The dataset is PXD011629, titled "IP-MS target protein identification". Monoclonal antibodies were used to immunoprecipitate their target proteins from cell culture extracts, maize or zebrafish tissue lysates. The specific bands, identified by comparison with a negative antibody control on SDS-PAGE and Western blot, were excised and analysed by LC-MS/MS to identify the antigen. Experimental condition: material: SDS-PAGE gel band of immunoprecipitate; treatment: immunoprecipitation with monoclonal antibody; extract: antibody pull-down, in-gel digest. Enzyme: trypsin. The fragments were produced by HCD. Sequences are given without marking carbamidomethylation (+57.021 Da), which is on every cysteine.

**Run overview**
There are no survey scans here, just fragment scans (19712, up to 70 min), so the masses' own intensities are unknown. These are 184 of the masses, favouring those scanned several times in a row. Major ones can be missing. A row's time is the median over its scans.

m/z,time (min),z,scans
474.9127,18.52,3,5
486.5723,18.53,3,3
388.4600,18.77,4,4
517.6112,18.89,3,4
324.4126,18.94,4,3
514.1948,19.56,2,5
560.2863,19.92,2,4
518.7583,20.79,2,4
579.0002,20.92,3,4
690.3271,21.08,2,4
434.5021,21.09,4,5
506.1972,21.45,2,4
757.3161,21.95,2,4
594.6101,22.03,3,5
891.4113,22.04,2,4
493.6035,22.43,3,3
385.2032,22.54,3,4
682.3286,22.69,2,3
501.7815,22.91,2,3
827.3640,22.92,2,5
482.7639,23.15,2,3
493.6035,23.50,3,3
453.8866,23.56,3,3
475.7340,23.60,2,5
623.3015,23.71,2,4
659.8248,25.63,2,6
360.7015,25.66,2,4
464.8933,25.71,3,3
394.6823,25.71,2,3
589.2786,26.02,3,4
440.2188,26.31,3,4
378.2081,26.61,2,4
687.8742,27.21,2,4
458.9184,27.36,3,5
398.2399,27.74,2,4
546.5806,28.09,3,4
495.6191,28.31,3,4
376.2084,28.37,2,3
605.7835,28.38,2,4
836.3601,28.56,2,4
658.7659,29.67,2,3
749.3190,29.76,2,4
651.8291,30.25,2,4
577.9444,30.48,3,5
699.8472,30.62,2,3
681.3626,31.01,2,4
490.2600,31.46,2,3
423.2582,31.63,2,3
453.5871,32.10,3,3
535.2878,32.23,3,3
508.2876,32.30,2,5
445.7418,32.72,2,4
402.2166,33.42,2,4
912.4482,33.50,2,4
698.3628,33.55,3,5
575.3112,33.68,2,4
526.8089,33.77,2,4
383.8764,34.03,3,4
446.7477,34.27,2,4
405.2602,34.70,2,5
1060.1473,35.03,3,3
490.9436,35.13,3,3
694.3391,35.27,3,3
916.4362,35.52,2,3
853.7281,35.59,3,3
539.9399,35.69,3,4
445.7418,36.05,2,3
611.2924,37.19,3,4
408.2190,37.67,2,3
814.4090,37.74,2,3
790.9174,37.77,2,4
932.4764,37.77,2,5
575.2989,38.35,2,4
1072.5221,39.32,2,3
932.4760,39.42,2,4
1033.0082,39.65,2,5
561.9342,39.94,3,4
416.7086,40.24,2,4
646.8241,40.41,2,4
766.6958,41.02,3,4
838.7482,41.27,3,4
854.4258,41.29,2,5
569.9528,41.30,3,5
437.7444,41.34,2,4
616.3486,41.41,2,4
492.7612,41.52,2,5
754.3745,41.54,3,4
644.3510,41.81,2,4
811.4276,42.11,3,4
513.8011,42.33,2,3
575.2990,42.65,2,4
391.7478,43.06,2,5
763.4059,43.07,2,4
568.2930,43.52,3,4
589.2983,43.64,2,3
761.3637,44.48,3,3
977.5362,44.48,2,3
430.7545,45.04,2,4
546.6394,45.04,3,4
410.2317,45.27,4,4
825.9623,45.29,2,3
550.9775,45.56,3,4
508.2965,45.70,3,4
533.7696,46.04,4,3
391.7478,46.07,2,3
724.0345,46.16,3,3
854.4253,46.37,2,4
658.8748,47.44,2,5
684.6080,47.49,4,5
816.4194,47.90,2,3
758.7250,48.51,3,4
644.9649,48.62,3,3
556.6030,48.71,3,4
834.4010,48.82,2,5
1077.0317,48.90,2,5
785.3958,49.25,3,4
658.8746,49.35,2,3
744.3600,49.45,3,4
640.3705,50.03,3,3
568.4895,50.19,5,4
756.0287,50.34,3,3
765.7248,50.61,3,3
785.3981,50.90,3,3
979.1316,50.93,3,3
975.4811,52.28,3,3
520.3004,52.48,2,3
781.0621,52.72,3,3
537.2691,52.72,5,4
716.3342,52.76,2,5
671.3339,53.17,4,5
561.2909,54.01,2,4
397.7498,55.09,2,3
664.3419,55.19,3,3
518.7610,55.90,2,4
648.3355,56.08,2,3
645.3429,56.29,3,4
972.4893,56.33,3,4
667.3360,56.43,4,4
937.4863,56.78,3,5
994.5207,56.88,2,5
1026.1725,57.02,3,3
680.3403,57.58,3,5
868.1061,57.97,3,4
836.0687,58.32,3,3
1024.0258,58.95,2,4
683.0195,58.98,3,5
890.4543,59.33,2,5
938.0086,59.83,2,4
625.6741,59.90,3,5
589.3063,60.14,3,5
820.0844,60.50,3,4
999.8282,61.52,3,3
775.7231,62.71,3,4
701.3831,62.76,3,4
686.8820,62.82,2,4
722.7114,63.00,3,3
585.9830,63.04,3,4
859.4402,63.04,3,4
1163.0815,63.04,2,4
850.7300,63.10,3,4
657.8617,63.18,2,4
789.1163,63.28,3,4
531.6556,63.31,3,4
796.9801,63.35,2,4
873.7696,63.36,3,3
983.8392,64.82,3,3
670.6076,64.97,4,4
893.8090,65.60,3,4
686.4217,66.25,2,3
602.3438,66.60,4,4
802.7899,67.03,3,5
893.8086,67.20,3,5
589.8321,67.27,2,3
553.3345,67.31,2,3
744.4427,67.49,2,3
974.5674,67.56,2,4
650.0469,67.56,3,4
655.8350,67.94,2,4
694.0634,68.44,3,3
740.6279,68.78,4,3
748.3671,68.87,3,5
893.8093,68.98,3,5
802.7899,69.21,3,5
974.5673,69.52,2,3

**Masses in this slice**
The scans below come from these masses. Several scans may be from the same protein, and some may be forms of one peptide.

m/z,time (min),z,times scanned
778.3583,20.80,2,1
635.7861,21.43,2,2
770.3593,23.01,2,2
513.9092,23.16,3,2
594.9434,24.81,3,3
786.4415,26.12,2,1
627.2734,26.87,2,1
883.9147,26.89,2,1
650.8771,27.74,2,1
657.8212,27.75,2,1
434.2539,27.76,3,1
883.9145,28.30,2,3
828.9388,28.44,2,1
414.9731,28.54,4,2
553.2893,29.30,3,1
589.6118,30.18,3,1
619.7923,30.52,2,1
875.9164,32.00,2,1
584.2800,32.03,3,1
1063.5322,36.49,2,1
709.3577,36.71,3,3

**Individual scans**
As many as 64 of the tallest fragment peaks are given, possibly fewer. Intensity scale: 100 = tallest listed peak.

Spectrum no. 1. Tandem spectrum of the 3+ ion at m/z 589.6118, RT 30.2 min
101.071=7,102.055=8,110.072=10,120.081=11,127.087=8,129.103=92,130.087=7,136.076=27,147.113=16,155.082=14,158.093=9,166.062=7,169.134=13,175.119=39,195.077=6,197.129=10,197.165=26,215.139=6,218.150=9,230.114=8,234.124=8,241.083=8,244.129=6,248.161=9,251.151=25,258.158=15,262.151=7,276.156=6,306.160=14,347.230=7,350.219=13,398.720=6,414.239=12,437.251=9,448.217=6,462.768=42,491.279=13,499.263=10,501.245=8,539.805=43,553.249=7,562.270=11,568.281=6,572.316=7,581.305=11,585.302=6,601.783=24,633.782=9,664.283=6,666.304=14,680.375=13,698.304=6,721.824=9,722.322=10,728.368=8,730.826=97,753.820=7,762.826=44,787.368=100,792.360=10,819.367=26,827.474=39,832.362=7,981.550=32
Likeliest peptide: IHVSYQETQQMQM[Oxidation]K
P(correct): 0.45
Next best: IHVSYQETQQM[Oxidation]QMK (0.45)
The doubt is over which residue is modified.
Protein: Kinectin (KTN1, Q86UP2, Homo sapiens)
Peaks accounted for, assuming the first: 147.113 [y1 +K], 553.249 [y4 +MQM[Oxidation]], 251.151 [b2 +IH], 350.219 [b3 +V], 437.251 [b4 +S], 728.368 [b6 +YQ], 129.103 [y1-H2O], 130.087 [y1-NH3], 664.283 [y5-NH3], 568.281 [p-CH4SO+++], 101.071 [immonium Q], 102.055 [immonium E], 110.072 [immonium H], 136.076 [immonium Y]

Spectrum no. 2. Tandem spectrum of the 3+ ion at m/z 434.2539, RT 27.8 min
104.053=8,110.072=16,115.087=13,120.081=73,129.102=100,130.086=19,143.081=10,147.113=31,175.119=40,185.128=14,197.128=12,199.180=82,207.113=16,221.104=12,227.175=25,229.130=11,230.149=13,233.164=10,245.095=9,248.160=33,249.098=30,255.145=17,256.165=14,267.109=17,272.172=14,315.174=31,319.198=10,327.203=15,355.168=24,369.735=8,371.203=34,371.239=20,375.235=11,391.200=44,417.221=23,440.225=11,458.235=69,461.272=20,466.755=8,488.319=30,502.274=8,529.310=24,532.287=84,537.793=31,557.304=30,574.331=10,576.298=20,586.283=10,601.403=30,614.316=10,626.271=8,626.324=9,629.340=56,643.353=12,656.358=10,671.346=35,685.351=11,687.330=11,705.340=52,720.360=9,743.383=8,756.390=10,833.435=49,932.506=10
Likeliest peptide: LLAAVKEDAAATK
P(correct): 0.99
Protein: Kinectin (KTN1, Q86UP2, Homo sapiens)
Peaks accounted for: 147.113 [y1 +K], 248.160 [y2 +T], 319.198 [y3 +A], 461.272 [y5 +AA], 576.298 [y6 +D], 705.340 [y7 +E], 833.435 [y8 +K], 417.221 [y8++], 932.506 [y9 +V], 466.755 [y9++], 502.274 [y10++ +A], 537.793 [y11++ +A], 227.175 [b2 +LL], 129.102 [y1-H2O], 130.086 [y1-NH3], 230.149 [y2-H2O], 687.330 [y7-H2O], 199.180 [a2], 256.165 [LAA internal]

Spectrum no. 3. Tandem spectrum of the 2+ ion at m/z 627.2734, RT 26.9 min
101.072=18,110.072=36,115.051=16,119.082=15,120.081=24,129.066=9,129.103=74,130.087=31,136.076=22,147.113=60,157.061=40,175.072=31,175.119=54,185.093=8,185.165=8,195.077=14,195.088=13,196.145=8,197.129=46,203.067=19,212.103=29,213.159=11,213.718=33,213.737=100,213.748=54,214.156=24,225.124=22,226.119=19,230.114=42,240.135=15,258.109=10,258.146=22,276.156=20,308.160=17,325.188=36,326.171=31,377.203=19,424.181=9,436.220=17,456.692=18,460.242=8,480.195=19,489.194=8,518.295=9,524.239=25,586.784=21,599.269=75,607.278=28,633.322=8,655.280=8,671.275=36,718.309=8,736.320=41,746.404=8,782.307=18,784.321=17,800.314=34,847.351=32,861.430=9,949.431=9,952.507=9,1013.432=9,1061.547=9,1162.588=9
Likeliest peptide: [Gln->pyro-Glu]-QLTQEM[Oxidation]M[Oxidation]TEK
P(correct): 0.99
Protein: Kinectin (KTN1, Q86UP2, Homo sapiens)
Peaks accounted for: 147.113 [y1 +K], 276.156 [y2 +E], 377.203 [y3 +T], 524.239 [y4 +M[Oxidation]], 671.275 [y5 +M[Oxidation]], 800.314 [y6 +E], 225.124 [b2 +[Gln->pyro-Glu]-QL], 326.171 [b3 +T], 129.103 [y1-H2O], 130.087 [y1-NH3], 258.146 [y2-H2O], 460.242 [y4-CH4SO], 607.278 [y5-CH4SO], 736.320 [y6-CH4SO], 782.307 [y6-H2O], 308.160 [b3-H2O], 436.220 [b4-H2O], 197.129 [a2], 101.072 [immonium Q]

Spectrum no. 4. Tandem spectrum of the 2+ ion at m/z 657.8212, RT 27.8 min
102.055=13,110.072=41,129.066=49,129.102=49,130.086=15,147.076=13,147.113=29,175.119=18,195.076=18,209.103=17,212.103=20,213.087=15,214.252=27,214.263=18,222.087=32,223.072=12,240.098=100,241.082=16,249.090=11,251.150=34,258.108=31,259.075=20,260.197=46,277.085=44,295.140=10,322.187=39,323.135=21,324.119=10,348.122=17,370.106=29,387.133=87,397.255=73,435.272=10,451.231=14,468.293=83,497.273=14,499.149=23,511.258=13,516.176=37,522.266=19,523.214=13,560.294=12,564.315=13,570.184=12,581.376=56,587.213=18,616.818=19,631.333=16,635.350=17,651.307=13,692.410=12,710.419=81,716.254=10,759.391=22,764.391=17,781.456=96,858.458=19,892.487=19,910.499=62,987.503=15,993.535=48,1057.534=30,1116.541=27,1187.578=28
Likeliest peptide: EQM[Oxidation]EAEIAHLK
P(correct): 0.99
Protein: Kinectin (KTN1, Q86UP2, Homo sapiens)
Peaks accounted for: 147.113 [y1 +K], 260.197 [y2 +L], 397.255 [y3 +H], 468.293 [y4 +A], 581.376 [y5 +I], 710.419 [y6 +E], 781.456 [y7 +A], 910.499 [y8 +E], 1057.534 [y9 +M[Oxidation]], 258.108 [b2 +EQ], 129.102 [y1-H2O], 130.086 [y1-NH3], 692.410 [y6-H2O], 892.487 [y8-H2O], 993.535 [y9-CH4SO], 240.098 [b2-H2O], 241.082 [b2-NH3], 387.133 [b3-H2O], 516.176 [b4-H2O], 587.213 [b5-H2O], 716.254 [b6-H2O], 102.055 [a1], 209.103 [AH internal], 249.090 [M[Oxidation]E-CO internal], 251.150 [HL internal], 259.075 [M[Oxidation]E-H2O internal], 277.085 [M[Oxidation]E internal], 322.187 [IAH internal], 348.122 [M[Oxidation]EA internal], 435.272 [IAHL internal], 451.231 [EIAH internal], 110.072 [immonium H]

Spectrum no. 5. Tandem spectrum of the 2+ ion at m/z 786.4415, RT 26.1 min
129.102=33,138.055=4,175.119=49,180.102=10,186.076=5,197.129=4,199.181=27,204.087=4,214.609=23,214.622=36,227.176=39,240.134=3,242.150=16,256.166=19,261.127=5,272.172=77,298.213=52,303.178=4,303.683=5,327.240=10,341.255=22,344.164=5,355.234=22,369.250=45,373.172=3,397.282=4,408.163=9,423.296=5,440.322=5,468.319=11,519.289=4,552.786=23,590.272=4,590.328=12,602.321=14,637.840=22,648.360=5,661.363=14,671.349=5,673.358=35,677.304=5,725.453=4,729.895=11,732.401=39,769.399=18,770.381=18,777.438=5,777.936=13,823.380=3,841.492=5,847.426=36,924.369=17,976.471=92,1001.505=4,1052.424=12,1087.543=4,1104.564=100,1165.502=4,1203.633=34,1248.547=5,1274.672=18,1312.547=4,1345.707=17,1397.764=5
Relative to scan 2, this peptide measures about 271.13 Da heavier. Recurring here: that scan's b2. Shifted by that mass: that scan's y2 to 519.289 (y4 here), y3 to 590.328 (y5 here), y5 to 732.401 (y7 here), y6 to 847.426 (y8 here), y7 to 976.471 (y9 here).
Likeliest peptide: LLAAVKEDAAATKDR
P(correct): 0.99
Protein: Kinectin (KTN1, Q86UP2, Homo sapiens)
Peaks accounted for: 175.119 [y1 +R], 519.289 [y4 +TKD], 590.328 [y5 +A], 661.363 [y6 +A], 732.401 [y7 +A], 847.426 [y8 +D], 976.471 [y9 +E], 1104.564 [y10 +K], 552.786 [y10++], 1203.633 [y11 +V], 602.321 [y11++], 1274.672 [y12 +A], 637.840 [y12++], 1345.707 [y13 +A], 673.358 [y13++], 729.895 [y14++ +L], 227.176 [b2 +LL], 298.213 [b3 +A], 369.250 [b4 +A], 468.319 [b5 +V], 725.453 [b7 +KE], 1397.764 [b14], 1087.543 [y10-NH3], 199.181 [a2], 341.255 [a4], 440.322 [a5], 777.438 [p-H2O++], 777.936 [p-NH3++], 242.150 [AAV internal], 256.166 [LAA internal], 355.234 [LAAV internal], 373.172 [KED internal]

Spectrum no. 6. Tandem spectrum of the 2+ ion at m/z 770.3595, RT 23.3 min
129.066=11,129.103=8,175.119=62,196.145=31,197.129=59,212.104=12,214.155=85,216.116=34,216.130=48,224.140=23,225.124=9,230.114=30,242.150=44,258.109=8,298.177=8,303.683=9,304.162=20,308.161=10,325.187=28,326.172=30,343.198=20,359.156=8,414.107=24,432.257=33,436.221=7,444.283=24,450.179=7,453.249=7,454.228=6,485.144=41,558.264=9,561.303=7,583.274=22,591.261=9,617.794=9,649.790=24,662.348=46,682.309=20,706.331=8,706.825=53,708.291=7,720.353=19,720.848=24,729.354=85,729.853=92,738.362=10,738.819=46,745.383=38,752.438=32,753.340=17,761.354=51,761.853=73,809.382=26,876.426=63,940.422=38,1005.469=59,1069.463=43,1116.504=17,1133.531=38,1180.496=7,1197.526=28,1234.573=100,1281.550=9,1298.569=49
Likeliest peptide: QLTQEMM[Oxidation]TEKER
P(correct): 0.98
Protein: Kinectin (KTN1, Q86UP2, Homo sapiens)
Peaks accounted for: 175.119 [y1 +R], 304.162 [y2 +E], 432.257 [y3 +K], 561.303 [y4 +E], 662.348 [y5 +T], 809.382 [y6 +M[Oxidation]], 940.422 [y7 +M], 1069.463 [y8 +E], 1197.526 [y9 +Q], 1298.569 [y10 +T], 649.790 [y10++], 706.331 [y11++ +L], 242.150 [b2 +QL], 343.198 [b3 +T], 745.383 [y6-CH4SO], 876.426 [y7-CH4SO], 1005.469 [y8-CH4SO], 1133.531 [y9-CH4SO], 1180.496 [y9-NH3], 1234.573 [y10-CH4SO], 1281.550 [y10-NH3], 617.794 [y10-CH4SO++], 224.140 [b2-H2O], 225.124 [b2-NH3], 325.187 [b3-H2O], 326.172 [b3-NH3], 453.249 [b4-H2O], 454.228 [b4-NH3], 583.274 [b5-NH3], 214.155 [a2], 738.362 [p-CH4SO++], 761.354 [p-H2O++], 761.853 [p-NH3++], 212.104 [TQ-H2O internal], 230.114 [TQ internal], 258.109 [QE internal], 359.156 [TQE internal]

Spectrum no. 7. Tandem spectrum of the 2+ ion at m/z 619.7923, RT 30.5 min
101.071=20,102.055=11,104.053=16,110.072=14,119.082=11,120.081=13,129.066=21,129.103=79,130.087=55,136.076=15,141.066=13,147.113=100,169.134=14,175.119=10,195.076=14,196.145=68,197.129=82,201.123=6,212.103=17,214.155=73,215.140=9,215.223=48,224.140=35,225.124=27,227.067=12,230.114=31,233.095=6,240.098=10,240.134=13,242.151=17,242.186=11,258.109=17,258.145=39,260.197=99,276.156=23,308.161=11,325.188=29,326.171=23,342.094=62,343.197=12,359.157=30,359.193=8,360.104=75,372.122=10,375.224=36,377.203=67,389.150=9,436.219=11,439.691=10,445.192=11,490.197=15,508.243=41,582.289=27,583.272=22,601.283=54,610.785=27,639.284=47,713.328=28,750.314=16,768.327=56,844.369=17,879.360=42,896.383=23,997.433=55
Compared with scan 3, this peptide measures about 14.96 Da lighter. Shared peaks include that scan's y1, y2 and y3.
Likeliest peptide: QLTQEMMTEK
P(correct): 0.99
Protein: Kinectin (KTN1, Q86UP2, Homo sapiens)
Peaks accounted for: 147.113 [y1 +K], 276.156 [y2 +E], 377.203 [y3 +T], 508.243 [y4 +M], 639.284 [y5 +M], 768.327 [y6 +E], 896.383 [y7 +Q], 997.433 [y8 +T], 242.151 [b2 +QL], 343.197 [b3 +T], 129.103 [y1-H2O], 130.087 [y1-NH3], 258.145 [y2-H2O], 359.193 [y3-H2O], 750.314 [y6-H2O], 879.360 [y7-NH3], 439.691 [y7-H2O++], 224.140 [b2-H2O], 225.124 [b2-NH3], 325.188 [b3-H2O], 326.171 [b3-NH3], 582.289 [b5-H2O], 583.272 [b5-NH3], 713.328 [b6-H2O], 844.369 [b7-H2O], 101.071 [a1], 214.155 [a2], 610.785 [p-H2O++], 197.129 [LT-H2O internal], 212.103 [TQ-H2O internal], 215.140 [LT internal], 230.114 [TQ internal], 233.095 [MT internal], 240.098 [QE-H2O internal], 258.109 [QE internal], 359.157 [TQE internal], 389.150 [QEM internal], 490.197 [TQEM internal], 102.055 [immonium E], 104.053 [immonium M]

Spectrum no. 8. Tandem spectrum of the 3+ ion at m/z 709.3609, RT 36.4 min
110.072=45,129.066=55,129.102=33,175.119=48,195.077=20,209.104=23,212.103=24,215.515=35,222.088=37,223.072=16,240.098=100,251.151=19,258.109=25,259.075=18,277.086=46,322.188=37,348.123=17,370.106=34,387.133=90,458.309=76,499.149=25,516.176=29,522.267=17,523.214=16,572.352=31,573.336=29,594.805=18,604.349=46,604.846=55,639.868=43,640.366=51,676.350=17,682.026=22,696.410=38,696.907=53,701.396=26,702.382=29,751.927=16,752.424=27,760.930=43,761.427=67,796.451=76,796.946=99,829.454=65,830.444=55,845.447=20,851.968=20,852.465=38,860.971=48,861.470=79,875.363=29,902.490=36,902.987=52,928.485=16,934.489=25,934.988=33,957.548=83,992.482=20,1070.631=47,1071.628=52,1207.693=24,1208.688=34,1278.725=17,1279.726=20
Likeliest peptide: EQM[Oxidation]EAEIAHLKQENGILR with an M+1 precursor
P(correct): 0.99
Protein: Kinectin (KTN1, Q86UP2, Homo sapiens)
Peaks accounted for: 175.119 [y1 +R], 458.309 [y4 +GIL], 572.352 [y5 +N], 701.396 [y6 +E], 829.454 [y7 +Q], 957.548 [y8 +K], 1070.631 [y9 +L], 1207.693 [y10 +H], 604.349 [y10++], 1278.725 [y11 +A], 639.868 [y11++], 696.410 [y12++ +I], 760.930 [y13++ +E], 796.451 [y14++ +A], 860.971 [y15++ +E], 934.489 [y16++ +M[Oxidation]], 258.109 [b2 +EQ], 751.927 [y13-H2O++], 752.424 [y13-NH3++], 851.968 [y15-H2O++], 852.465 [y15-NH3++], 902.490 [y16-CH4SO++], 240.098 [b2-H2O], 387.133 [b3-H2O], 516.176 [b4-H2O], 209.104 [AH internal], 251.151 [HL internal], 259.075 [M[Oxidation]E-H2O internal], 277.086 [M[Oxidation]E internal], 322.188 [IAH internal], 348.123 [M[Oxidation]EA internal], 110.072 [immonium H], 604.846 [y10++ isotope], 640.366 [y11++ isotope], 696.907 [y12++ isotope], 761.427 [y13++ isotope], 796.946 [y14++ isotope], 861.470 [y15++ isotope], 902.987 [y16-CH4SO++ isotope], 934.988 [y16++ isotope], 1071.628 [y9 isotope], 1208.688 [y10 isotope], 1279.726 [y11 isotope]

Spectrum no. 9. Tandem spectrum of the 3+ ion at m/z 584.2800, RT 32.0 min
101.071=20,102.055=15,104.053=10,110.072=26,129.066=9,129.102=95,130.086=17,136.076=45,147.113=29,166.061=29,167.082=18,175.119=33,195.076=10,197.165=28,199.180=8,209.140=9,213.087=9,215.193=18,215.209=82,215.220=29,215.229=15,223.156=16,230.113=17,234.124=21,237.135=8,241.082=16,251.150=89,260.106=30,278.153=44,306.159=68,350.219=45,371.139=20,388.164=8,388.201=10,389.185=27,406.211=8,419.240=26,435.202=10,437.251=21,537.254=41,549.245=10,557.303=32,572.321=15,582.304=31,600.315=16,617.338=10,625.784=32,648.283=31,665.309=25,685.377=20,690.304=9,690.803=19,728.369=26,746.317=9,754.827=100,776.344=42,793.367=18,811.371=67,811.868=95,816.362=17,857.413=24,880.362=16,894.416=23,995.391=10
Likeliest peptide: IHVSYQETQQMQMK
P(correct): 0.99
Protein: Kinectin (KTN1, Q86UP2, Homo sapiens)
Peaks accounted for: 147.113 [y1 +K], 278.153 [y2 +M], 406.211 [y3 +Q], 537.254 [y4 +M], 665.309 [y5 +Q], 793.367 [y6 +Q], 894.416 [y7 +T], 251.150 [b2 +IH], 350.219 [b3 +V], 437.251 [b4 +S], 600.315 [b5 +Y], 728.369 [b6 +Q], 857.413 [b7 +E], 129.102 [y1-H2O], 130.086 [y1-NH3], 388.201 [y3-H2O], 389.185 [y3-NH3], 648.283 [y5-NH3], 776.344 [y6-NH3], 419.240 [b4-H2O], 582.304 [b5-H2O], 223.156 [a2], 572.321 [a5], 388.164 [QQM internal], 101.071 [immonium Q], 102.055 [immonium E], 104.053 [immonium M], 110.072 [immonium H], 136.076 [immonium Y]
Likely interfering peptide: KIEEVRDAMENEMR (3+), giving 175.119 [y1], 306.159 [y2], 435.202 [y3], 549.245 [y4], 880.362 [y7], 995.391 [y8]

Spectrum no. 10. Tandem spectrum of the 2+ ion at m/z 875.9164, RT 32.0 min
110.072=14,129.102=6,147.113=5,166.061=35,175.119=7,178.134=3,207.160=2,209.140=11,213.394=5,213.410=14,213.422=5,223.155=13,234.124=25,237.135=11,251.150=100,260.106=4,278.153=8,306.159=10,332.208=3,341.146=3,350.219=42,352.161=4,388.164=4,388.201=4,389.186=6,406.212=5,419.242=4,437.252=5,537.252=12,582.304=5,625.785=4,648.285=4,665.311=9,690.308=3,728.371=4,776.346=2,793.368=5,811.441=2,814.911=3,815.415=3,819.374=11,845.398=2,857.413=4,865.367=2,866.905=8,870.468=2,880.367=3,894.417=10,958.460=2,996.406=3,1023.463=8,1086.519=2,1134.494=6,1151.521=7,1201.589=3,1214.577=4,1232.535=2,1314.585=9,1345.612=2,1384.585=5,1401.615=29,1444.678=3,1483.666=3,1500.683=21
Same neutral mass as scan 9, in a different charge state and at about the same time. Shared peaks include that scan's b7, y1, y2, y3, y4, y5, y6 and y7.
Likeliest peptide: IHVSYQETQQMQMK
P(correct): 0.99
Protein: Kinectin (KTN1, Q86UP2, Homo sapiens)
Peaks accounted for: 147.113 [y1 +K], 278.153 [y2 +M], 406.212 [y3 +Q], 537.252 [y4 +M], 665.311 [y5 +Q], 793.368 [y6 +Q], 894.417 [y7 +T], 1023.463 [y8 +E], 1151.521 [y9 +Q], 1314.585 [y10 +Y], 1401.615 [y11 +S], 1500.683 [y12 +V], 819.374 [y13++ +H], 251.150 [b2 +IH], 350.219 [b3 +V], 437.252 [b4 +S], 728.371 [b6 +YQ], 857.413 [b7 +E], 958.460 [b8 +T], 1086.519 [b9 +Q], 1214.577 [b10 +Q], 1345.612 [b11 +M], 129.102 [y1-H2O], 388.201 [y3-H2O], 389.186 [y3-NH3], 648.285 [y5-NH3], 776.346 [y6-NH3], 1134.494 [y9-NH3], 1384.585 [y11-NH3], 1483.666 [y12-NH3], 332.208 [b3-H2O], 419.242 [b4-H2O], 582.304 [b5-H2O], 223.155 [a2], 866.905 [p-H2O++], 209.140 [HV-CO internal], 237.135 [HV internal], 260.106 [QM internal], 388.164 [QQM internal], 110.072 [immonium H]
Likely interfering peptide: KIEEVRDAMENEMR (2+), giving 175.119 [y1], 306.159 [y2], 870.468 [b7], 880.367 [y7], 1201.589 [b10], 1444.678 [b12]

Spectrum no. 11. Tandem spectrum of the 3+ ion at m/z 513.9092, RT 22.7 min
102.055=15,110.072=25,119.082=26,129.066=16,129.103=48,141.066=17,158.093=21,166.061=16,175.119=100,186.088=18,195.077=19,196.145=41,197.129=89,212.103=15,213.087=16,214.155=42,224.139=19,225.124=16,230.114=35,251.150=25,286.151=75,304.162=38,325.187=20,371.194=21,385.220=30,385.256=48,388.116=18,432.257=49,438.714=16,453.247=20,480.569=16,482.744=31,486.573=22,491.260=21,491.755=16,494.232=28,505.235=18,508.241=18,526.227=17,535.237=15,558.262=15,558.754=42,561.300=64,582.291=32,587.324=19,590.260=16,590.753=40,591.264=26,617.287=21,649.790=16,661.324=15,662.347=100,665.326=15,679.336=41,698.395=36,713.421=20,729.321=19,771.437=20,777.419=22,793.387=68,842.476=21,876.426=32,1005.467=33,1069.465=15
The same neutral mass as scan 6, in a different charge state. A modification may sit on another residue here, which would move the fragments between the two sites. Recurring here: scan 6's y1, y2, y3, y4, y5, y8 and y10++.
Likeliest peptide: QLTQEM[Oxidation]MTEKER
P(correct): 0.98
Protein: Kinectin (KTN1, Q86UP2, Homo sapiens)
Peaks accounted for: 175.119 [y1 +R], 304.162 [y2 +E], 432.257 [y3 +K], 561.300 [y4 +E], 662.347 [y5 +T], 793.387 [y6 +M], 1069.465 [y8 +EM[Oxidation]], 535.237 [y8++], 649.790 [y10++ +TQ], 158.093 [y1-NH3], 286.151 [y2-H2O], 876.426 [y7-CH4SO], 1005.467 [y8-CH4SO], 526.227 [y8-H2O++], 590.260 [y9-H2O++], 590.753 [y9-NH3++], 224.139 [b2-H2O], 225.124 [b2-NH3], 325.187 [b3-H2O], 453.247 [b4-H2O], 582.291 [b5-H2O], 729.321 [b6-H2O], 214.155 [a2], 212.103 [TQ-H2O internal], 230.114 [TQ internal], 102.055 [immonium E]

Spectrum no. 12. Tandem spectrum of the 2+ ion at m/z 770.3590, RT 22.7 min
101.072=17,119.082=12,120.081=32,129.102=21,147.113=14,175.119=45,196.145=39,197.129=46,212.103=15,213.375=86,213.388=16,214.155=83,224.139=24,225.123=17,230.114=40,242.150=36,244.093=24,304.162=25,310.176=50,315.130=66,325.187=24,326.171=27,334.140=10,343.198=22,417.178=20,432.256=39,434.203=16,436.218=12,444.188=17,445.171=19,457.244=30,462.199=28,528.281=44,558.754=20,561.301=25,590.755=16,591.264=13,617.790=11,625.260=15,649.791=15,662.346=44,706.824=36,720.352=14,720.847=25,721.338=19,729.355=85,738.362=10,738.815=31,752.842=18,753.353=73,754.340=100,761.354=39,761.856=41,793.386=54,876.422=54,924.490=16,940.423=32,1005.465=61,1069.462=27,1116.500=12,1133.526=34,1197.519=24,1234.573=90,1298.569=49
Same precursor as scan 6. A modification may sit on another residue here, which would move the fragments between the two sites. The peaks in common include scan 6's y3, y4, y5, y7, y8, y9, y10 and y10++.
Likeliest peptide: QLTQEM[Oxidation]MTEKER
P(correct): 0.98
Protein: Kinectin (KTN1, Q86UP2, Homo sapiens)
Peaks accounted for: 175.119 [y1 +R], 304.162 [y2 +E], 432.256 [y3 +K], 561.301 [y4 +E], 662.346 [y5 +T], 793.386 [y6 +M], 940.423 [y7 +M[Oxidation]], 1069.462 [y8 +E], 1197.519 [y9 +Q], 1298.569 [y10 +T], 649.791 [y10++], 242.150 [b2 +QL], 343.198 [b3 +T], 876.422 [y7-CH4SO], 462.199 [y7-NH3++], 1005.465 [y8-CH4SO], 1133.526 [y9-CH4SO], 590.755 [y9-NH3++], 1234.573 [y10-CH4SO], 617.790 [y10-CH4SO++], 224.139 [b2-H2O], 225.123 [b2-NH3], 325.187 [b3-H2O], 326.171 [b3-NH3], 101.072 [a1], 214.155 [a2], 738.362 [p-CH4SO++], 761.354 [p-H2O++], 761.856 [p-H2O++ isotope]

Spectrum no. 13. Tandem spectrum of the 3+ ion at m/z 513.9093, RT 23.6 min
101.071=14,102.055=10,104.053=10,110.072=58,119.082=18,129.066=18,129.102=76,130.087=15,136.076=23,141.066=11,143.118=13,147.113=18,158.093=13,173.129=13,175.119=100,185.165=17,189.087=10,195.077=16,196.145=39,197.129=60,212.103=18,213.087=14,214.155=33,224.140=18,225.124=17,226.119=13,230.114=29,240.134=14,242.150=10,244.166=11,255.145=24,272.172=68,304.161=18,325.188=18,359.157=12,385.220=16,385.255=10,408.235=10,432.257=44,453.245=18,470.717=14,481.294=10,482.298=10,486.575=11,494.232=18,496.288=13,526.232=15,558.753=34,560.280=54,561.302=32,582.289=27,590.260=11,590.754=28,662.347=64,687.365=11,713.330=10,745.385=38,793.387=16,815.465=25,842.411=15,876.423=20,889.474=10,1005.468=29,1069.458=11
The same precursor as scan 11. The peaks in common include that scan's y1, y2, y3, y4, y5, y6 and y8.
Likeliest peptide: QLTQEM[Oxidation]MTEKER
P(correct): 0.65
Next best: QLTQEMM[Oxidation]TEKER (0.35)
The doubt is over which residue is modified.
Protein: Kinectin (KTN1, Q86UP2, Homo sapiens)
Peaks accounted for, assuming the first: 175.119 [y1 +R], 304.161 [y2 +E], 432.257 [y3 +K], 561.302 [y4 +E], 662.347 [y5 +T], 793.387 [y6 +M], 470.717 [y7++ +M[Oxidation]], 1069.458 [y8 +E], 242.150 [b2 +QL], 158.093 [y1-NH3], 876.423 [y7-CH4SO], 1005.468 [y8-CH4SO], 526.232 [y8-H2O++], 590.260 [y9-H2O++], 590.754 [y9-NH3++], 224.140 [b2-H2O], 225.124 [b2-NH3], 325.188 [b3-H2O], 453.245 [b4-H2O], 582.289 [b5-H2O], 101.071 [a1], 214.155 [a2], 359.157 [TQE internal], 102.055 [immonium E], 104.053 [immonium M]

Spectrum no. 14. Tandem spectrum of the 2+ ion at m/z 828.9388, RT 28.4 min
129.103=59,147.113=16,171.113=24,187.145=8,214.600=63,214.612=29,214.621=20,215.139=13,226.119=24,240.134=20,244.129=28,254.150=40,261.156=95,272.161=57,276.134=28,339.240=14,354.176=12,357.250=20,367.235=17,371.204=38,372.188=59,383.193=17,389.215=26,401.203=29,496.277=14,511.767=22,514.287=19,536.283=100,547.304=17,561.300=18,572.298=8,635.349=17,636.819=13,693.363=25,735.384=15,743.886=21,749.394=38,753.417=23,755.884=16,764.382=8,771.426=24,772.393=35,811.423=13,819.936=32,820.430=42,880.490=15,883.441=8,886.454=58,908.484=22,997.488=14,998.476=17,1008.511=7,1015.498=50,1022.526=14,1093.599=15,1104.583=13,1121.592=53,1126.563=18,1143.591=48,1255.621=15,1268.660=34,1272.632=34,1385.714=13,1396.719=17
Likeliest peptide: IGTLEKEHNVFQNK
P(correct): 0.99
Protein: Kinectin (KTN1, Q86UP2, Homo sapiens)
Peaks accounted for: 147.113 [y1 +K], 261.156 [y2 +N], 389.215 [y3 +Q], 536.283 [y4 +F], 635.349 [y5 +V], 749.394 [y6 +N], 886.454 [y7 +H], 1015.498 [y8 +E], 1143.591 [y9 +K], 572.298 [y9++], 1272.632 [y10 +E], 636.819 [y10++], 1385.714 [y11 +L], 693.363 [y11++], 743.886 [y12++ +T], 772.393 [y13++ +G], 171.113 [b2 +IG], 272.161 [b3 +T], 514.287 [b5 +LE], 771.426 [b7 +KE], 908.484 [b8 +H], 1022.526 [b9 +N], 511.767 [b9++], 1121.592 [b10 +V], 561.300 [b10++], 1268.660 [b11 +F], 1396.719 [b12 +Q], 755.884 [b13++ +N], 129.103 [y1-H2O], 244.129 [y2-NH3], 371.204 [y3-H2O], 372.188 [y3-NH3], 997.488 [y8-H2O], 998.476 [y8-NH3], 1126.563 [y9-NH3], 254.150 [b3-H2O], 367.235 [b4-H2O], 496.277 [b5-H2O], 753.417 [b7-H2O], 880.490 [a8], 1093.599 [a10], 819.936 [p-H2O++], 820.430 [p-NH3++], 187.145 [TL-CO internal], 215.139 [TL internal], 276.134 [FQ internal], 401.203 [GTLE internal]

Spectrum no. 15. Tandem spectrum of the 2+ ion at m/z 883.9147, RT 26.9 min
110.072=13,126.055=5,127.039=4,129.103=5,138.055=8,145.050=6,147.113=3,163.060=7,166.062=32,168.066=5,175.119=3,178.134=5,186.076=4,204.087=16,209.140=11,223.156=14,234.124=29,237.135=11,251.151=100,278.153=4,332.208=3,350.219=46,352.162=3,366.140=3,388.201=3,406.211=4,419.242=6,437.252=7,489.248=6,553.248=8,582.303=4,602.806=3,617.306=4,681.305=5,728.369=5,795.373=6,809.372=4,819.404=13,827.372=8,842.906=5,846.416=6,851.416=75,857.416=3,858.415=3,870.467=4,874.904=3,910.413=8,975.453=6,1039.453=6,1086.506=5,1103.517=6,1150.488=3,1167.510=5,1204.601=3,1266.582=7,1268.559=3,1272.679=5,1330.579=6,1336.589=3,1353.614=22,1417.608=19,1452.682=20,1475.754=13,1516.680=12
Relative to scan 10, this peptide measures about 16.00 Da heavier. Shared peaks include scan 10's b2, b3, b4, b6, b7, y1, y2 and y3. Moved by the same mass: that scan's y4 to 553.248, y5 to 681.305, y6 to 809.372, y7 to 910.413, y8 to 1039.453.
Likeliest peptide: IHVSYQETQQM[Oxidation]QMK
P(correct): 0.99
Protein: Kinectin (KTN1, Q86UP2, Homo sapiens)
Peaks accounted for: 147.113 [y1 +K], 278.153 [y2 +M], 406.211 [y3 +Q], 553.248 [y4 +M[Oxidation]], 681.305 [y5 +Q], 809.372 [y6 +Q], 910.413 [y7 +T], 1039.453 [y8 +E], 1167.510 [y9 +Q], 1330.579 [y10 +Y], 1417.608 [y11 +S], 1516.680 [y12 +V], 827.372 [y13++ +H], 251.151 [b2 +IH], 350.219 [b3 +V], 437.252 [b4 +S], 728.369 [b6 +YQ], 857.416 [b7 +E], 129.103 [y1-H2O], 388.201 [y3-H2O], 489.248 [y4-CH4SO], 617.306 [y5-CH4SO], 846.416 [y7-CH4SO], 975.453 [y8-CH4SO], 1103.517 [y9-CH4SO], 1150.488 [y9-NH3], 1266.582 [y10-CH4SO], 1353.614 [y11-CH4SO], 1452.682 [y12-CH4SO], 795.373 [y13-CH4SO++], 332.208 [b3-H2O], 419.242 [b4-H2O], 582.303 [b5-H2O], 223.156 [a2], 874.904 [p-H2O++], 209.140 [HV-CO internal], 237.135 [HV internal], 110.072 [immonium H], 858.415 [b7 isotope]

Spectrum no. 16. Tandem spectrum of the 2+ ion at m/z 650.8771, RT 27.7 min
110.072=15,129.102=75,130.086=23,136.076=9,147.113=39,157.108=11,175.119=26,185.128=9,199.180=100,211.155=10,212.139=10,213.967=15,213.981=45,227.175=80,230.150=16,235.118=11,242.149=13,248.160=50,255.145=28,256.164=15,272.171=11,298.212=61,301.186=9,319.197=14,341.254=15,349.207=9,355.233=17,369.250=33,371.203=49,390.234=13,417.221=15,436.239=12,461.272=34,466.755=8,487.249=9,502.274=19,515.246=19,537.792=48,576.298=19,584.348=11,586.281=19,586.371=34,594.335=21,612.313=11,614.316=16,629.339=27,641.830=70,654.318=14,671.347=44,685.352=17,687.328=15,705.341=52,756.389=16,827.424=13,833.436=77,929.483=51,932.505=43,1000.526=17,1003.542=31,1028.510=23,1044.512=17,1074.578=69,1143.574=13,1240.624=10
Same neutral mass as scan 2, in a different charge state and at about the same time. The peaks in common include that scan's y6, y7, y8, y8++, y9, y9++, y10++ and y11++.
Likeliest peptide: LLAAVKEDAAATK
P(correct): 0.99
Protein: Kinectin (KTN1, Q86UP2, Homo sapiens)
Peaks accounted for: 147.113 [y1 +K], 248.160 [y2 +T], 319.197 [y3 +A], 390.234 [y4 +A], 461.272 [y5 +A], 576.298 [y6 +D], 705.341 [y7 +E], 833.436 [y8 +K], 417.221 [y8++], 932.505 [y9 +V], 466.755 [y9++], 1003.542 [y10 +A], 502.274 [y10++], 1074.578 [y11 +A], 537.792 [y11++], 594.335 [y12++ +L], 227.175 [b2 +LL], 298.212 [b3 +A], 369.250 [b4 +A], 129.102 [y1-H2O], 130.086 [y1-NH3], 230.150 [y2-H2O], 301.186 [y3-H2O], 687.328 [y7-H2O], 199.180 [a2], 341.254 [a4], 185.128 [LA internal], 242.149 [AAV internal], 256.164 [LAA internal], 355.233 [LAAV internal]

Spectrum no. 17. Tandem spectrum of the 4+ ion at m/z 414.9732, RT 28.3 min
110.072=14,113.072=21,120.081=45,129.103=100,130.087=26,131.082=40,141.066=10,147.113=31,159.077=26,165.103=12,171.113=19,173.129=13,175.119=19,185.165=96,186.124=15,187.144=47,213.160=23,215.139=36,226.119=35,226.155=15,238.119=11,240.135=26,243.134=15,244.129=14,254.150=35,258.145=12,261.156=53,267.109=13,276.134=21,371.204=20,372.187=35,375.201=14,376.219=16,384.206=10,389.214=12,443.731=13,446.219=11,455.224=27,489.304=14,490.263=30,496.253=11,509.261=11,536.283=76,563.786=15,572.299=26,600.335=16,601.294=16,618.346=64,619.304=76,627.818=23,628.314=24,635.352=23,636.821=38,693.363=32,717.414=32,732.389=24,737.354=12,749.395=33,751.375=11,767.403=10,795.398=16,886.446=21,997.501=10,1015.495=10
Same neutral mass as scan 14, in a different charge state and at about the same time. Shared peaks include scan 14's y4, y5, y6, y7, y8, y9++, y10++ and y11++.
Likeliest peptide: IGTLEKEHNVFQNK
P(correct): 0.99
Protein: Kinectin (KTN1, Q86UP2, Homo sapiens)
Peaks accounted for: 147.113 [y1 +K], 261.156 [y2 +N], 131.082 [y2++], 389.214 [y3 +Q], 536.283 [y4 +F], 635.352 [y5 +V], 749.395 [y6 +N], 375.201 [y6++], 886.446 [y7 +H], 443.731 [y7++], 1015.495 [y8 +E], 572.299 [y9++ +K], 636.821 [y10++ +E], 693.363 [y11++ +L], 171.113 [b2 +IG], 129.103 [y1-H2O], 130.087 [y1-NH3], 244.129 [y2-NH3], 371.204 [y3-H2O], 372.187 [y3-NH3], 563.786 [y9-NH3++], 627.818 [y10-H2O++], 628.314 [y10-NH3++], 254.150 [b3-H2O], 141.066 [GT-H2O internal], 159.077 [GT internal], 187.144 [TL-CO internal], 215.139 [TL internal], 240.135 [EK-H2O internal], 243.134 [LE internal], 258.145 [EK internal], 267.109 [EH internal], 276.134 [FQ internal], 110.072 [immonium H], 120.081 [immonium F]

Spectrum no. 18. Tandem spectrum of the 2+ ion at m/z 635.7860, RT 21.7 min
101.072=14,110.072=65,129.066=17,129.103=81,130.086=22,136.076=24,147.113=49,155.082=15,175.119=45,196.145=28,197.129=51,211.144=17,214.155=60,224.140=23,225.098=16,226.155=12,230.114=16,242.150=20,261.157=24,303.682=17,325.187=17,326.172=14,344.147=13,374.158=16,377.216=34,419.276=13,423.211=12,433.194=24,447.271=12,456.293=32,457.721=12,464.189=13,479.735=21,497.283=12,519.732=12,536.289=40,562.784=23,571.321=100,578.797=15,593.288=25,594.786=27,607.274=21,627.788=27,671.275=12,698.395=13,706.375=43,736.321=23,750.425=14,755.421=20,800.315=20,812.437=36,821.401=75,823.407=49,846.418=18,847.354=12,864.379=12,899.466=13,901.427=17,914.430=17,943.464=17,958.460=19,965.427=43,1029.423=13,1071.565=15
Against scan 3, this peptide measures about 17.03 Da heavier. Shared peaks include that scan's y1, y5 and y6. Shifted by that mass: scan 3's b2 to 242.150.
Likeliest peptide: QLTQEM[Oxidation]M[Oxidation]TEK
P(correct): 0.90
Protein: Kinectin (KTN1, Q86UP2, Homo sapiens)
Peaks accounted for: 147.113 [y1 +K], 671.275 [y5], 800.315 [y6 +E], 1029.423 [y8 +TQ], 242.150 [b2 +QL], 129.103 [y1-H2O], 130.086 [y1-NH3], 607.274 [y5-CH4SO], 736.321 [y6-CH4SO], 864.379 [y7-CH4SO], 965.427 [y8-CH4SO], 224.140 [b2-H2O], 325.187 [b3-H2O], 326.172 [b3-NH3], 101.072 [a1], 214.155 [a2]

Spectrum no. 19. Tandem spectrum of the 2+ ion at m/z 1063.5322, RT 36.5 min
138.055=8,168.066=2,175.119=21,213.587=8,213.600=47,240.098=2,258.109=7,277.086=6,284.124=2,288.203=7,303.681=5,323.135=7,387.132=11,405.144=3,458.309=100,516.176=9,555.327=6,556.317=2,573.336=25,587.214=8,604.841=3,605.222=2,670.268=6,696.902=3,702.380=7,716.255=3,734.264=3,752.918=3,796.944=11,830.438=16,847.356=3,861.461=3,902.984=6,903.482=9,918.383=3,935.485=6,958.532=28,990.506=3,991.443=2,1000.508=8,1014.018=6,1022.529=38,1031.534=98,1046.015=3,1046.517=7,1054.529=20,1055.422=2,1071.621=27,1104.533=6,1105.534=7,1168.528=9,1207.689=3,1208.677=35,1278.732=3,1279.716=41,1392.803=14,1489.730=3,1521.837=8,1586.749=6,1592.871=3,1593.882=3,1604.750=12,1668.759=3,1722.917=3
Relative to scan 4, this peptide measures about 811.42 Da heavier. Recurring here: that scan's b2. Moved by the same mass: scan 4's y1 to 958.532 (y8 here), y2 to 1071.621 (y9 here), y3 to 1208.677 (y10 here), y4 to 1279.716 (y11 here), y5 to 1392.803 (y12 here).
Likeliest peptide: EQM[Oxidation]EAEIAHLKQEN[Deamidated]GILR
P(correct): 0.99
Protein: Kinectin (KTN1, Q86UP2, Homo sapiens)
Peaks accounted for: 175.119 [y1 +R], 288.203 [y2 +L], 458.309 [y4 +GI], 573.336 [y5 +N[Deamidated]], 702.380 [y6 +E], 830.438 [y7 +Q], 958.532 [y8 +K], 1071.621 [y9 +L], 1208.677 [y10 +H], 604.841 [y10++], 1279.716 [y11 +A], 1392.803 [y12 +I], 696.902 [y12++], 1521.837 [y13 +E], 1592.871 [y14 +A], 796.944 [y14++], 861.461 [y15++ +E], 258.109 [b2 +EQ], 405.144 [b3 +M[Oxidation]], 605.222 [b5 +EA], 734.264 [b6 +E], 847.356 [b7 +I], 918.383 [b8 +A], 1168.528 [b10 +HL], 1668.759 [b14], 556.317 [y5-NH3], 752.918 [y13-NH3++], 990.506 [y17-NH3++], 240.098 [b2-H2O], 387.132 [b3-H2O], 516.176 [b4-H2O], 587.214 [b5-H2O], 670.268 [b6-CH4SO], 716.255 [b6-H2O], 991.443 [b9-CH4SO], 1104.533 [b10-CH4SO], 1489.730 [b13-CH4SO], 1604.750 [b14-CH4SO], 1031.534 [p-CH4SO++], 1054.529 [p-H2O++], 277.086 [M[Oxidation]E internal], 1105.534 [b10-CH4SO isotope], 1593.882 [y14 isotope]

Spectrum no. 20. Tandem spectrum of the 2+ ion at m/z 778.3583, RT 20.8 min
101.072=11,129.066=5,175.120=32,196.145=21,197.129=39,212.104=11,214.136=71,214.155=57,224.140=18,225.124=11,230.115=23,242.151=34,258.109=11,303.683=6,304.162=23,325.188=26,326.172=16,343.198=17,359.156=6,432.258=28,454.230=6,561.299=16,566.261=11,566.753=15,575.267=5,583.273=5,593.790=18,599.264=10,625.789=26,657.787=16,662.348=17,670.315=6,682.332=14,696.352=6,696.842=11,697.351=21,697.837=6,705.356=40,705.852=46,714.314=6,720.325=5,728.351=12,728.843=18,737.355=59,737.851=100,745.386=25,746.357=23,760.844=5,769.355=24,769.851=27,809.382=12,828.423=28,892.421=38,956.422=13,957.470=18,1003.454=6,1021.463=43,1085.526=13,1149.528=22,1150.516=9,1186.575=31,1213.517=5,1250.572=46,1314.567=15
Relative to scan 11, the neutral mass is about 16.00 Da heavier. Shared peaks include scan 11's y1, y2, y3, y4 and y5. Moved by the same mass, divided by the ion's charge: that scan's y6 to 809.382, y10++ to 657.787.
Likeliest peptide: QLTQEM[Oxidation]M[Oxidation]TEKER
P(correct): 0.99
Protein: Kinectin (KTN1, Q86UP2, Homo sapiens)
Peaks accounted for: 175.120 [y1 +R], 304.162 [y2 +E], 432.258 [y3 +K], 561.299 [y4 +E], 662.348 [y5 +T], 809.382 [y6 +M[Oxidation]], 956.422 [y7 +M[Oxidation]], 1213.517 [y9 +QE], 1314.567 [y10 +T], 657.787 [y10++], 242.151 [b2 +QL], 343.198 [b3 +T], 745.386 [y6-CH4SO], 892.421 [y7-CH4SO], 1021.463 [y8-CH4SO], 1149.528 [y9-CH4SO], 1250.572 [y10-CH4SO], 625.789 [y10-CH4SO++], 224.140 [b2-H2O], 225.124 [b2-NH3], 325.188 [b3-H2O], 326.172 [b3-NH3], 454.230 [b4-NH3], 583.273 [b5-NH3], 101.072 [a1], 214.155 [a2], 746.357 [p-CH4SO++], 769.355 [p-H2O++], 769.851 [p-NH3++], 359.156 [TQE internal]

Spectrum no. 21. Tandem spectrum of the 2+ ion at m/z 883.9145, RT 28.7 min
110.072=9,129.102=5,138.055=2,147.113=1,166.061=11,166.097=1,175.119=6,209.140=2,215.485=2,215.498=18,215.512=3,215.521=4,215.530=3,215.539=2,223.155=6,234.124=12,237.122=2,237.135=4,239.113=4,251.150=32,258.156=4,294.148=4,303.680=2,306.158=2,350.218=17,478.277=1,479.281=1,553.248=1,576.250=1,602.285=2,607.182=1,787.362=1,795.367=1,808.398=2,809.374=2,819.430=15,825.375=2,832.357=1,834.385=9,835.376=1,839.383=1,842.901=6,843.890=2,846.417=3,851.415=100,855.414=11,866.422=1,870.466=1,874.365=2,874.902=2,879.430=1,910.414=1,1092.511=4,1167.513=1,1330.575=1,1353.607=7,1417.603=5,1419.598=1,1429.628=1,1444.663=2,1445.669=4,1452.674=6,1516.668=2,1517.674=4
The same precursor as scan 15, but 2 min later. A modification may sit on another residue here, which would move the fragments between the two sites. Shared peaks include that scan's b3, y1, y4, y7, y9, y10, y11 and y12.
Likeliest peptide: IHVSYQETQQMQM[Oxidation]K
P(correct): 0.95
Protein: Kinectin (KTN1, Q86UP2, Homo sapiens)
Peaks accounted for: 147.113 [y1 +K], 294.148 [y2 +M[Oxidation]], 553.248 [y4 +MQ], 910.414 [y7 +TQQ], 1167.513 [y9 +QE], 1330.575 [y10 +Y], 1417.603 [y11 +S], 1516.668 [y12 +V], 251.150 [b2 +IH], 350.218 [b3 +V], 129.102 [y1-H2O], 846.417 [y7-CH4SO], 1353.607 [y11-CH4SO], 1452.674 [y12-CH4SO], 223.155 [a2], 874.902 [p-H2O++], 110.072 [immonium H]

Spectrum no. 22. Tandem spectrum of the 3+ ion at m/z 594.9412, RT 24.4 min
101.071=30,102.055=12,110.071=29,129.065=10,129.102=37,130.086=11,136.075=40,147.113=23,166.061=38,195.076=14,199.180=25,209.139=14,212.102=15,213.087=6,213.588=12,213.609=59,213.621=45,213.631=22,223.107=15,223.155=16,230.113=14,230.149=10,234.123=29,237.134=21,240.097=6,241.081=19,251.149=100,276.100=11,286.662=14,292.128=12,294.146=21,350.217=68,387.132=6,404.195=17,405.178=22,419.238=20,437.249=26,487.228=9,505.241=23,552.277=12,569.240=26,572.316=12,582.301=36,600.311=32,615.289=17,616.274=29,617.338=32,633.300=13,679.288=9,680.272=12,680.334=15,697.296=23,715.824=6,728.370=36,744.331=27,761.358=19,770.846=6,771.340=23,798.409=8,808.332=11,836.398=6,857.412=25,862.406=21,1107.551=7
Against scan 15, this peptide measures about 15.99 Da heavier. Shared peaks include scan 15's b2, b3, b4, b6, b7 and y1. Moved by the same mass: scan 15's y2 to 294.146, y4 to 569.240, y5 to 697.296.
Likeliest peptide: IHVSYQETQQM[Oxidation]QM[Oxidation]K
P(correct): 0.99
Protein: Kinectin (KTN1, Q86UP2, Homo sapiens)
Peaks accounted for: 147.113 [y1 +K], 294.146 [y2 +M[Oxidation]], 569.240 [y4 +M[Oxidation]Q], 697.296 [y5 +Q], 251.149 [b2 +IH], 350.217 [b3 +V], 437.249 [b4 +S], 600.311 [b5 +Y], 728.370 [b6 +Q], 857.412 [b7 +E], 129.102 [y1-H2O], 130.086 [y1-NH3], 230.149 [y2-CH4SO], 404.195 [y3-H2O], 405.178 [y3-NH3], 505.241 [y4-CH4SO], 633.300 [y5-CH4SO], 680.272 [y5-NH3], 761.358 [y6-CH4SO], 808.332 [y6-NH3], 862.406 [y7-CH4SO], 419.238 [b4-H2O], 582.301 [b5-H2O], 223.155 [a2], 572.316 [a5], 209.139 [HV-CO internal], 212.102 [TQ-H2O internal], 230.113 [TQ internal], 237.134 [HV internal], 276.100 [QM[Oxidation] internal], 292.128 [YQ internal], 487.228 [HVSY internal], 101.071 [immonium Q], 102.055 [immonium E], 110.071 [immonium H], 136.075 [immonium Y]

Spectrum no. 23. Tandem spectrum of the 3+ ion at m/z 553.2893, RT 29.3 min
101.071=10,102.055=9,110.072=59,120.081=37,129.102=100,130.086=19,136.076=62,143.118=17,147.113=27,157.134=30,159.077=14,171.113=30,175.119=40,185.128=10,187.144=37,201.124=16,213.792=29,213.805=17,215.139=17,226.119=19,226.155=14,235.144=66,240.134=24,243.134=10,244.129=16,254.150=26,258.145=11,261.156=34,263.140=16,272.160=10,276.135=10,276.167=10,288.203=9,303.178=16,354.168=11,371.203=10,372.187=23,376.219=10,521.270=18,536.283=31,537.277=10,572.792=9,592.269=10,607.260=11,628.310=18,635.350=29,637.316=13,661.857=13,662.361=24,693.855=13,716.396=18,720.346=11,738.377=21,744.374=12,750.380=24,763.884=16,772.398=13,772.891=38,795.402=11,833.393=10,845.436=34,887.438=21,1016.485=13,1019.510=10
Against scan 17, this peptide measures about 0.98 Da heavier. The peaks in common include scan 17's b2, y1, y2, y4 and y5. Shifted by that mass, divided by the ion's charge: that scan's y6 to 750.380, y7 to 887.438, y8 to 1016.485, y9++ to 572.792, y10++ to 637.316.
Likeliest peptide: IGTLEKEHN[Deamidated]VFQNK
P(correct): 0.99
Protein: Kinectin (KTN1, Q86UP2, Homo sapiens)
Peaks accounted for: 147.113 [y1 +K], 261.156 [y2 +N], 536.283 [y4 +FQ], 635.350 [y5 +V], 750.380 [y6 +N[Deamidated]], 887.438 [y7 +H], 1016.485 [y8 +E], 572.792 [y9++ +K], 637.316 [y10++ +E], 693.855 [y11++ +L], 744.374 [y12++ +T], 772.891 [y13++ +G], 171.113 [b2 +IG], 272.160 [b3 +T], 129.102 [y1-H2O], 130.086 [y1-NH3], 244.129 [y2-NH3], 371.203 [y3-H2O], 372.187 [y3-NH3], 628.310 [y10-H2O++], 763.884 [y13-H2O++], 254.150 [b3-H2O], 143.118 [a2], 101.071 [immonium Q], 102.055 [immonium E], 110.072 [immonium H], 120.081 [immonium F]

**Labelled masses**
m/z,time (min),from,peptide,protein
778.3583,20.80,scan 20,QLTQEM[Oxidation]M[Oxidation]TEKER,KTN1
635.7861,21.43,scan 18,QLTQEM[Oxidation]M[Oxidation]TEK,KTN1
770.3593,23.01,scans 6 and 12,QLTQEM[Oxidation]MTEKER,KTN1
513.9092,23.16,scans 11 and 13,QLTQEM[Oxidation]MTEKER,KTN1
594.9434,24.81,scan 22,IHVSYQETQQM[Oxidation]QM[Oxidation]K,KTN1
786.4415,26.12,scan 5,LLAAVKEDAAATKDR,KTN1
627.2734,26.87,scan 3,[Gln->pyro-Glu]-QLTQEM[Oxidation]M[Oxidation]TEK,KTN1
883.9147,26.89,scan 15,IHVSYQETQQM[Oxidation]QMK,KTN1
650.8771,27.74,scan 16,LLAAVKEDAAATK,KTN1
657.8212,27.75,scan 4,EQM[Oxidation]EAEIAHLK,KTN1
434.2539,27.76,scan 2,LLAAVKEDAAATK,KTN1
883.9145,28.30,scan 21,IHVSYQETQQMQM[Oxidation]K,KTN1
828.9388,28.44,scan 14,IGTLEKEHNVFQNK,KTN1
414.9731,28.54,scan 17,IGTLEKEHNVFQNK,KTN1
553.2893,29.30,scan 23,IGTLEKEHN[Deamidated]VFQNK,KTN1
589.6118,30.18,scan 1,IHVSYQETQQMQM[Oxidation]K (site uncertain),KTN1
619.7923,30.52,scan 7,QLTQEMMTEK,KTN1
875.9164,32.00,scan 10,IHVSYQETQQMQMK,KTN1
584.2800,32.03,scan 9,IHVSYQETQQMQMK,KTN1
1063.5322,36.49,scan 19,EQM[Oxidation]EAEIAHLKQEN[Deamidated]GILR,KTN1
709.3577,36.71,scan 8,EQM[Oxidation]EAEIAHLKQENGILR with an M+1 precursor,KTN1

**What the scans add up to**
- Scans 1, 2, 3, 4, 5, 6, 7, 8, 9, 10, 11, 12, 13, 14, 15, 16, 17, 18, 19, 20, 21, 22 and 23: 8 peptides of Kinectin (KTN1, Q86UP2, Homo sapiens). These scans cover residues 340-354, 357-368, 380-407 and 413-430 of its 1357 residues.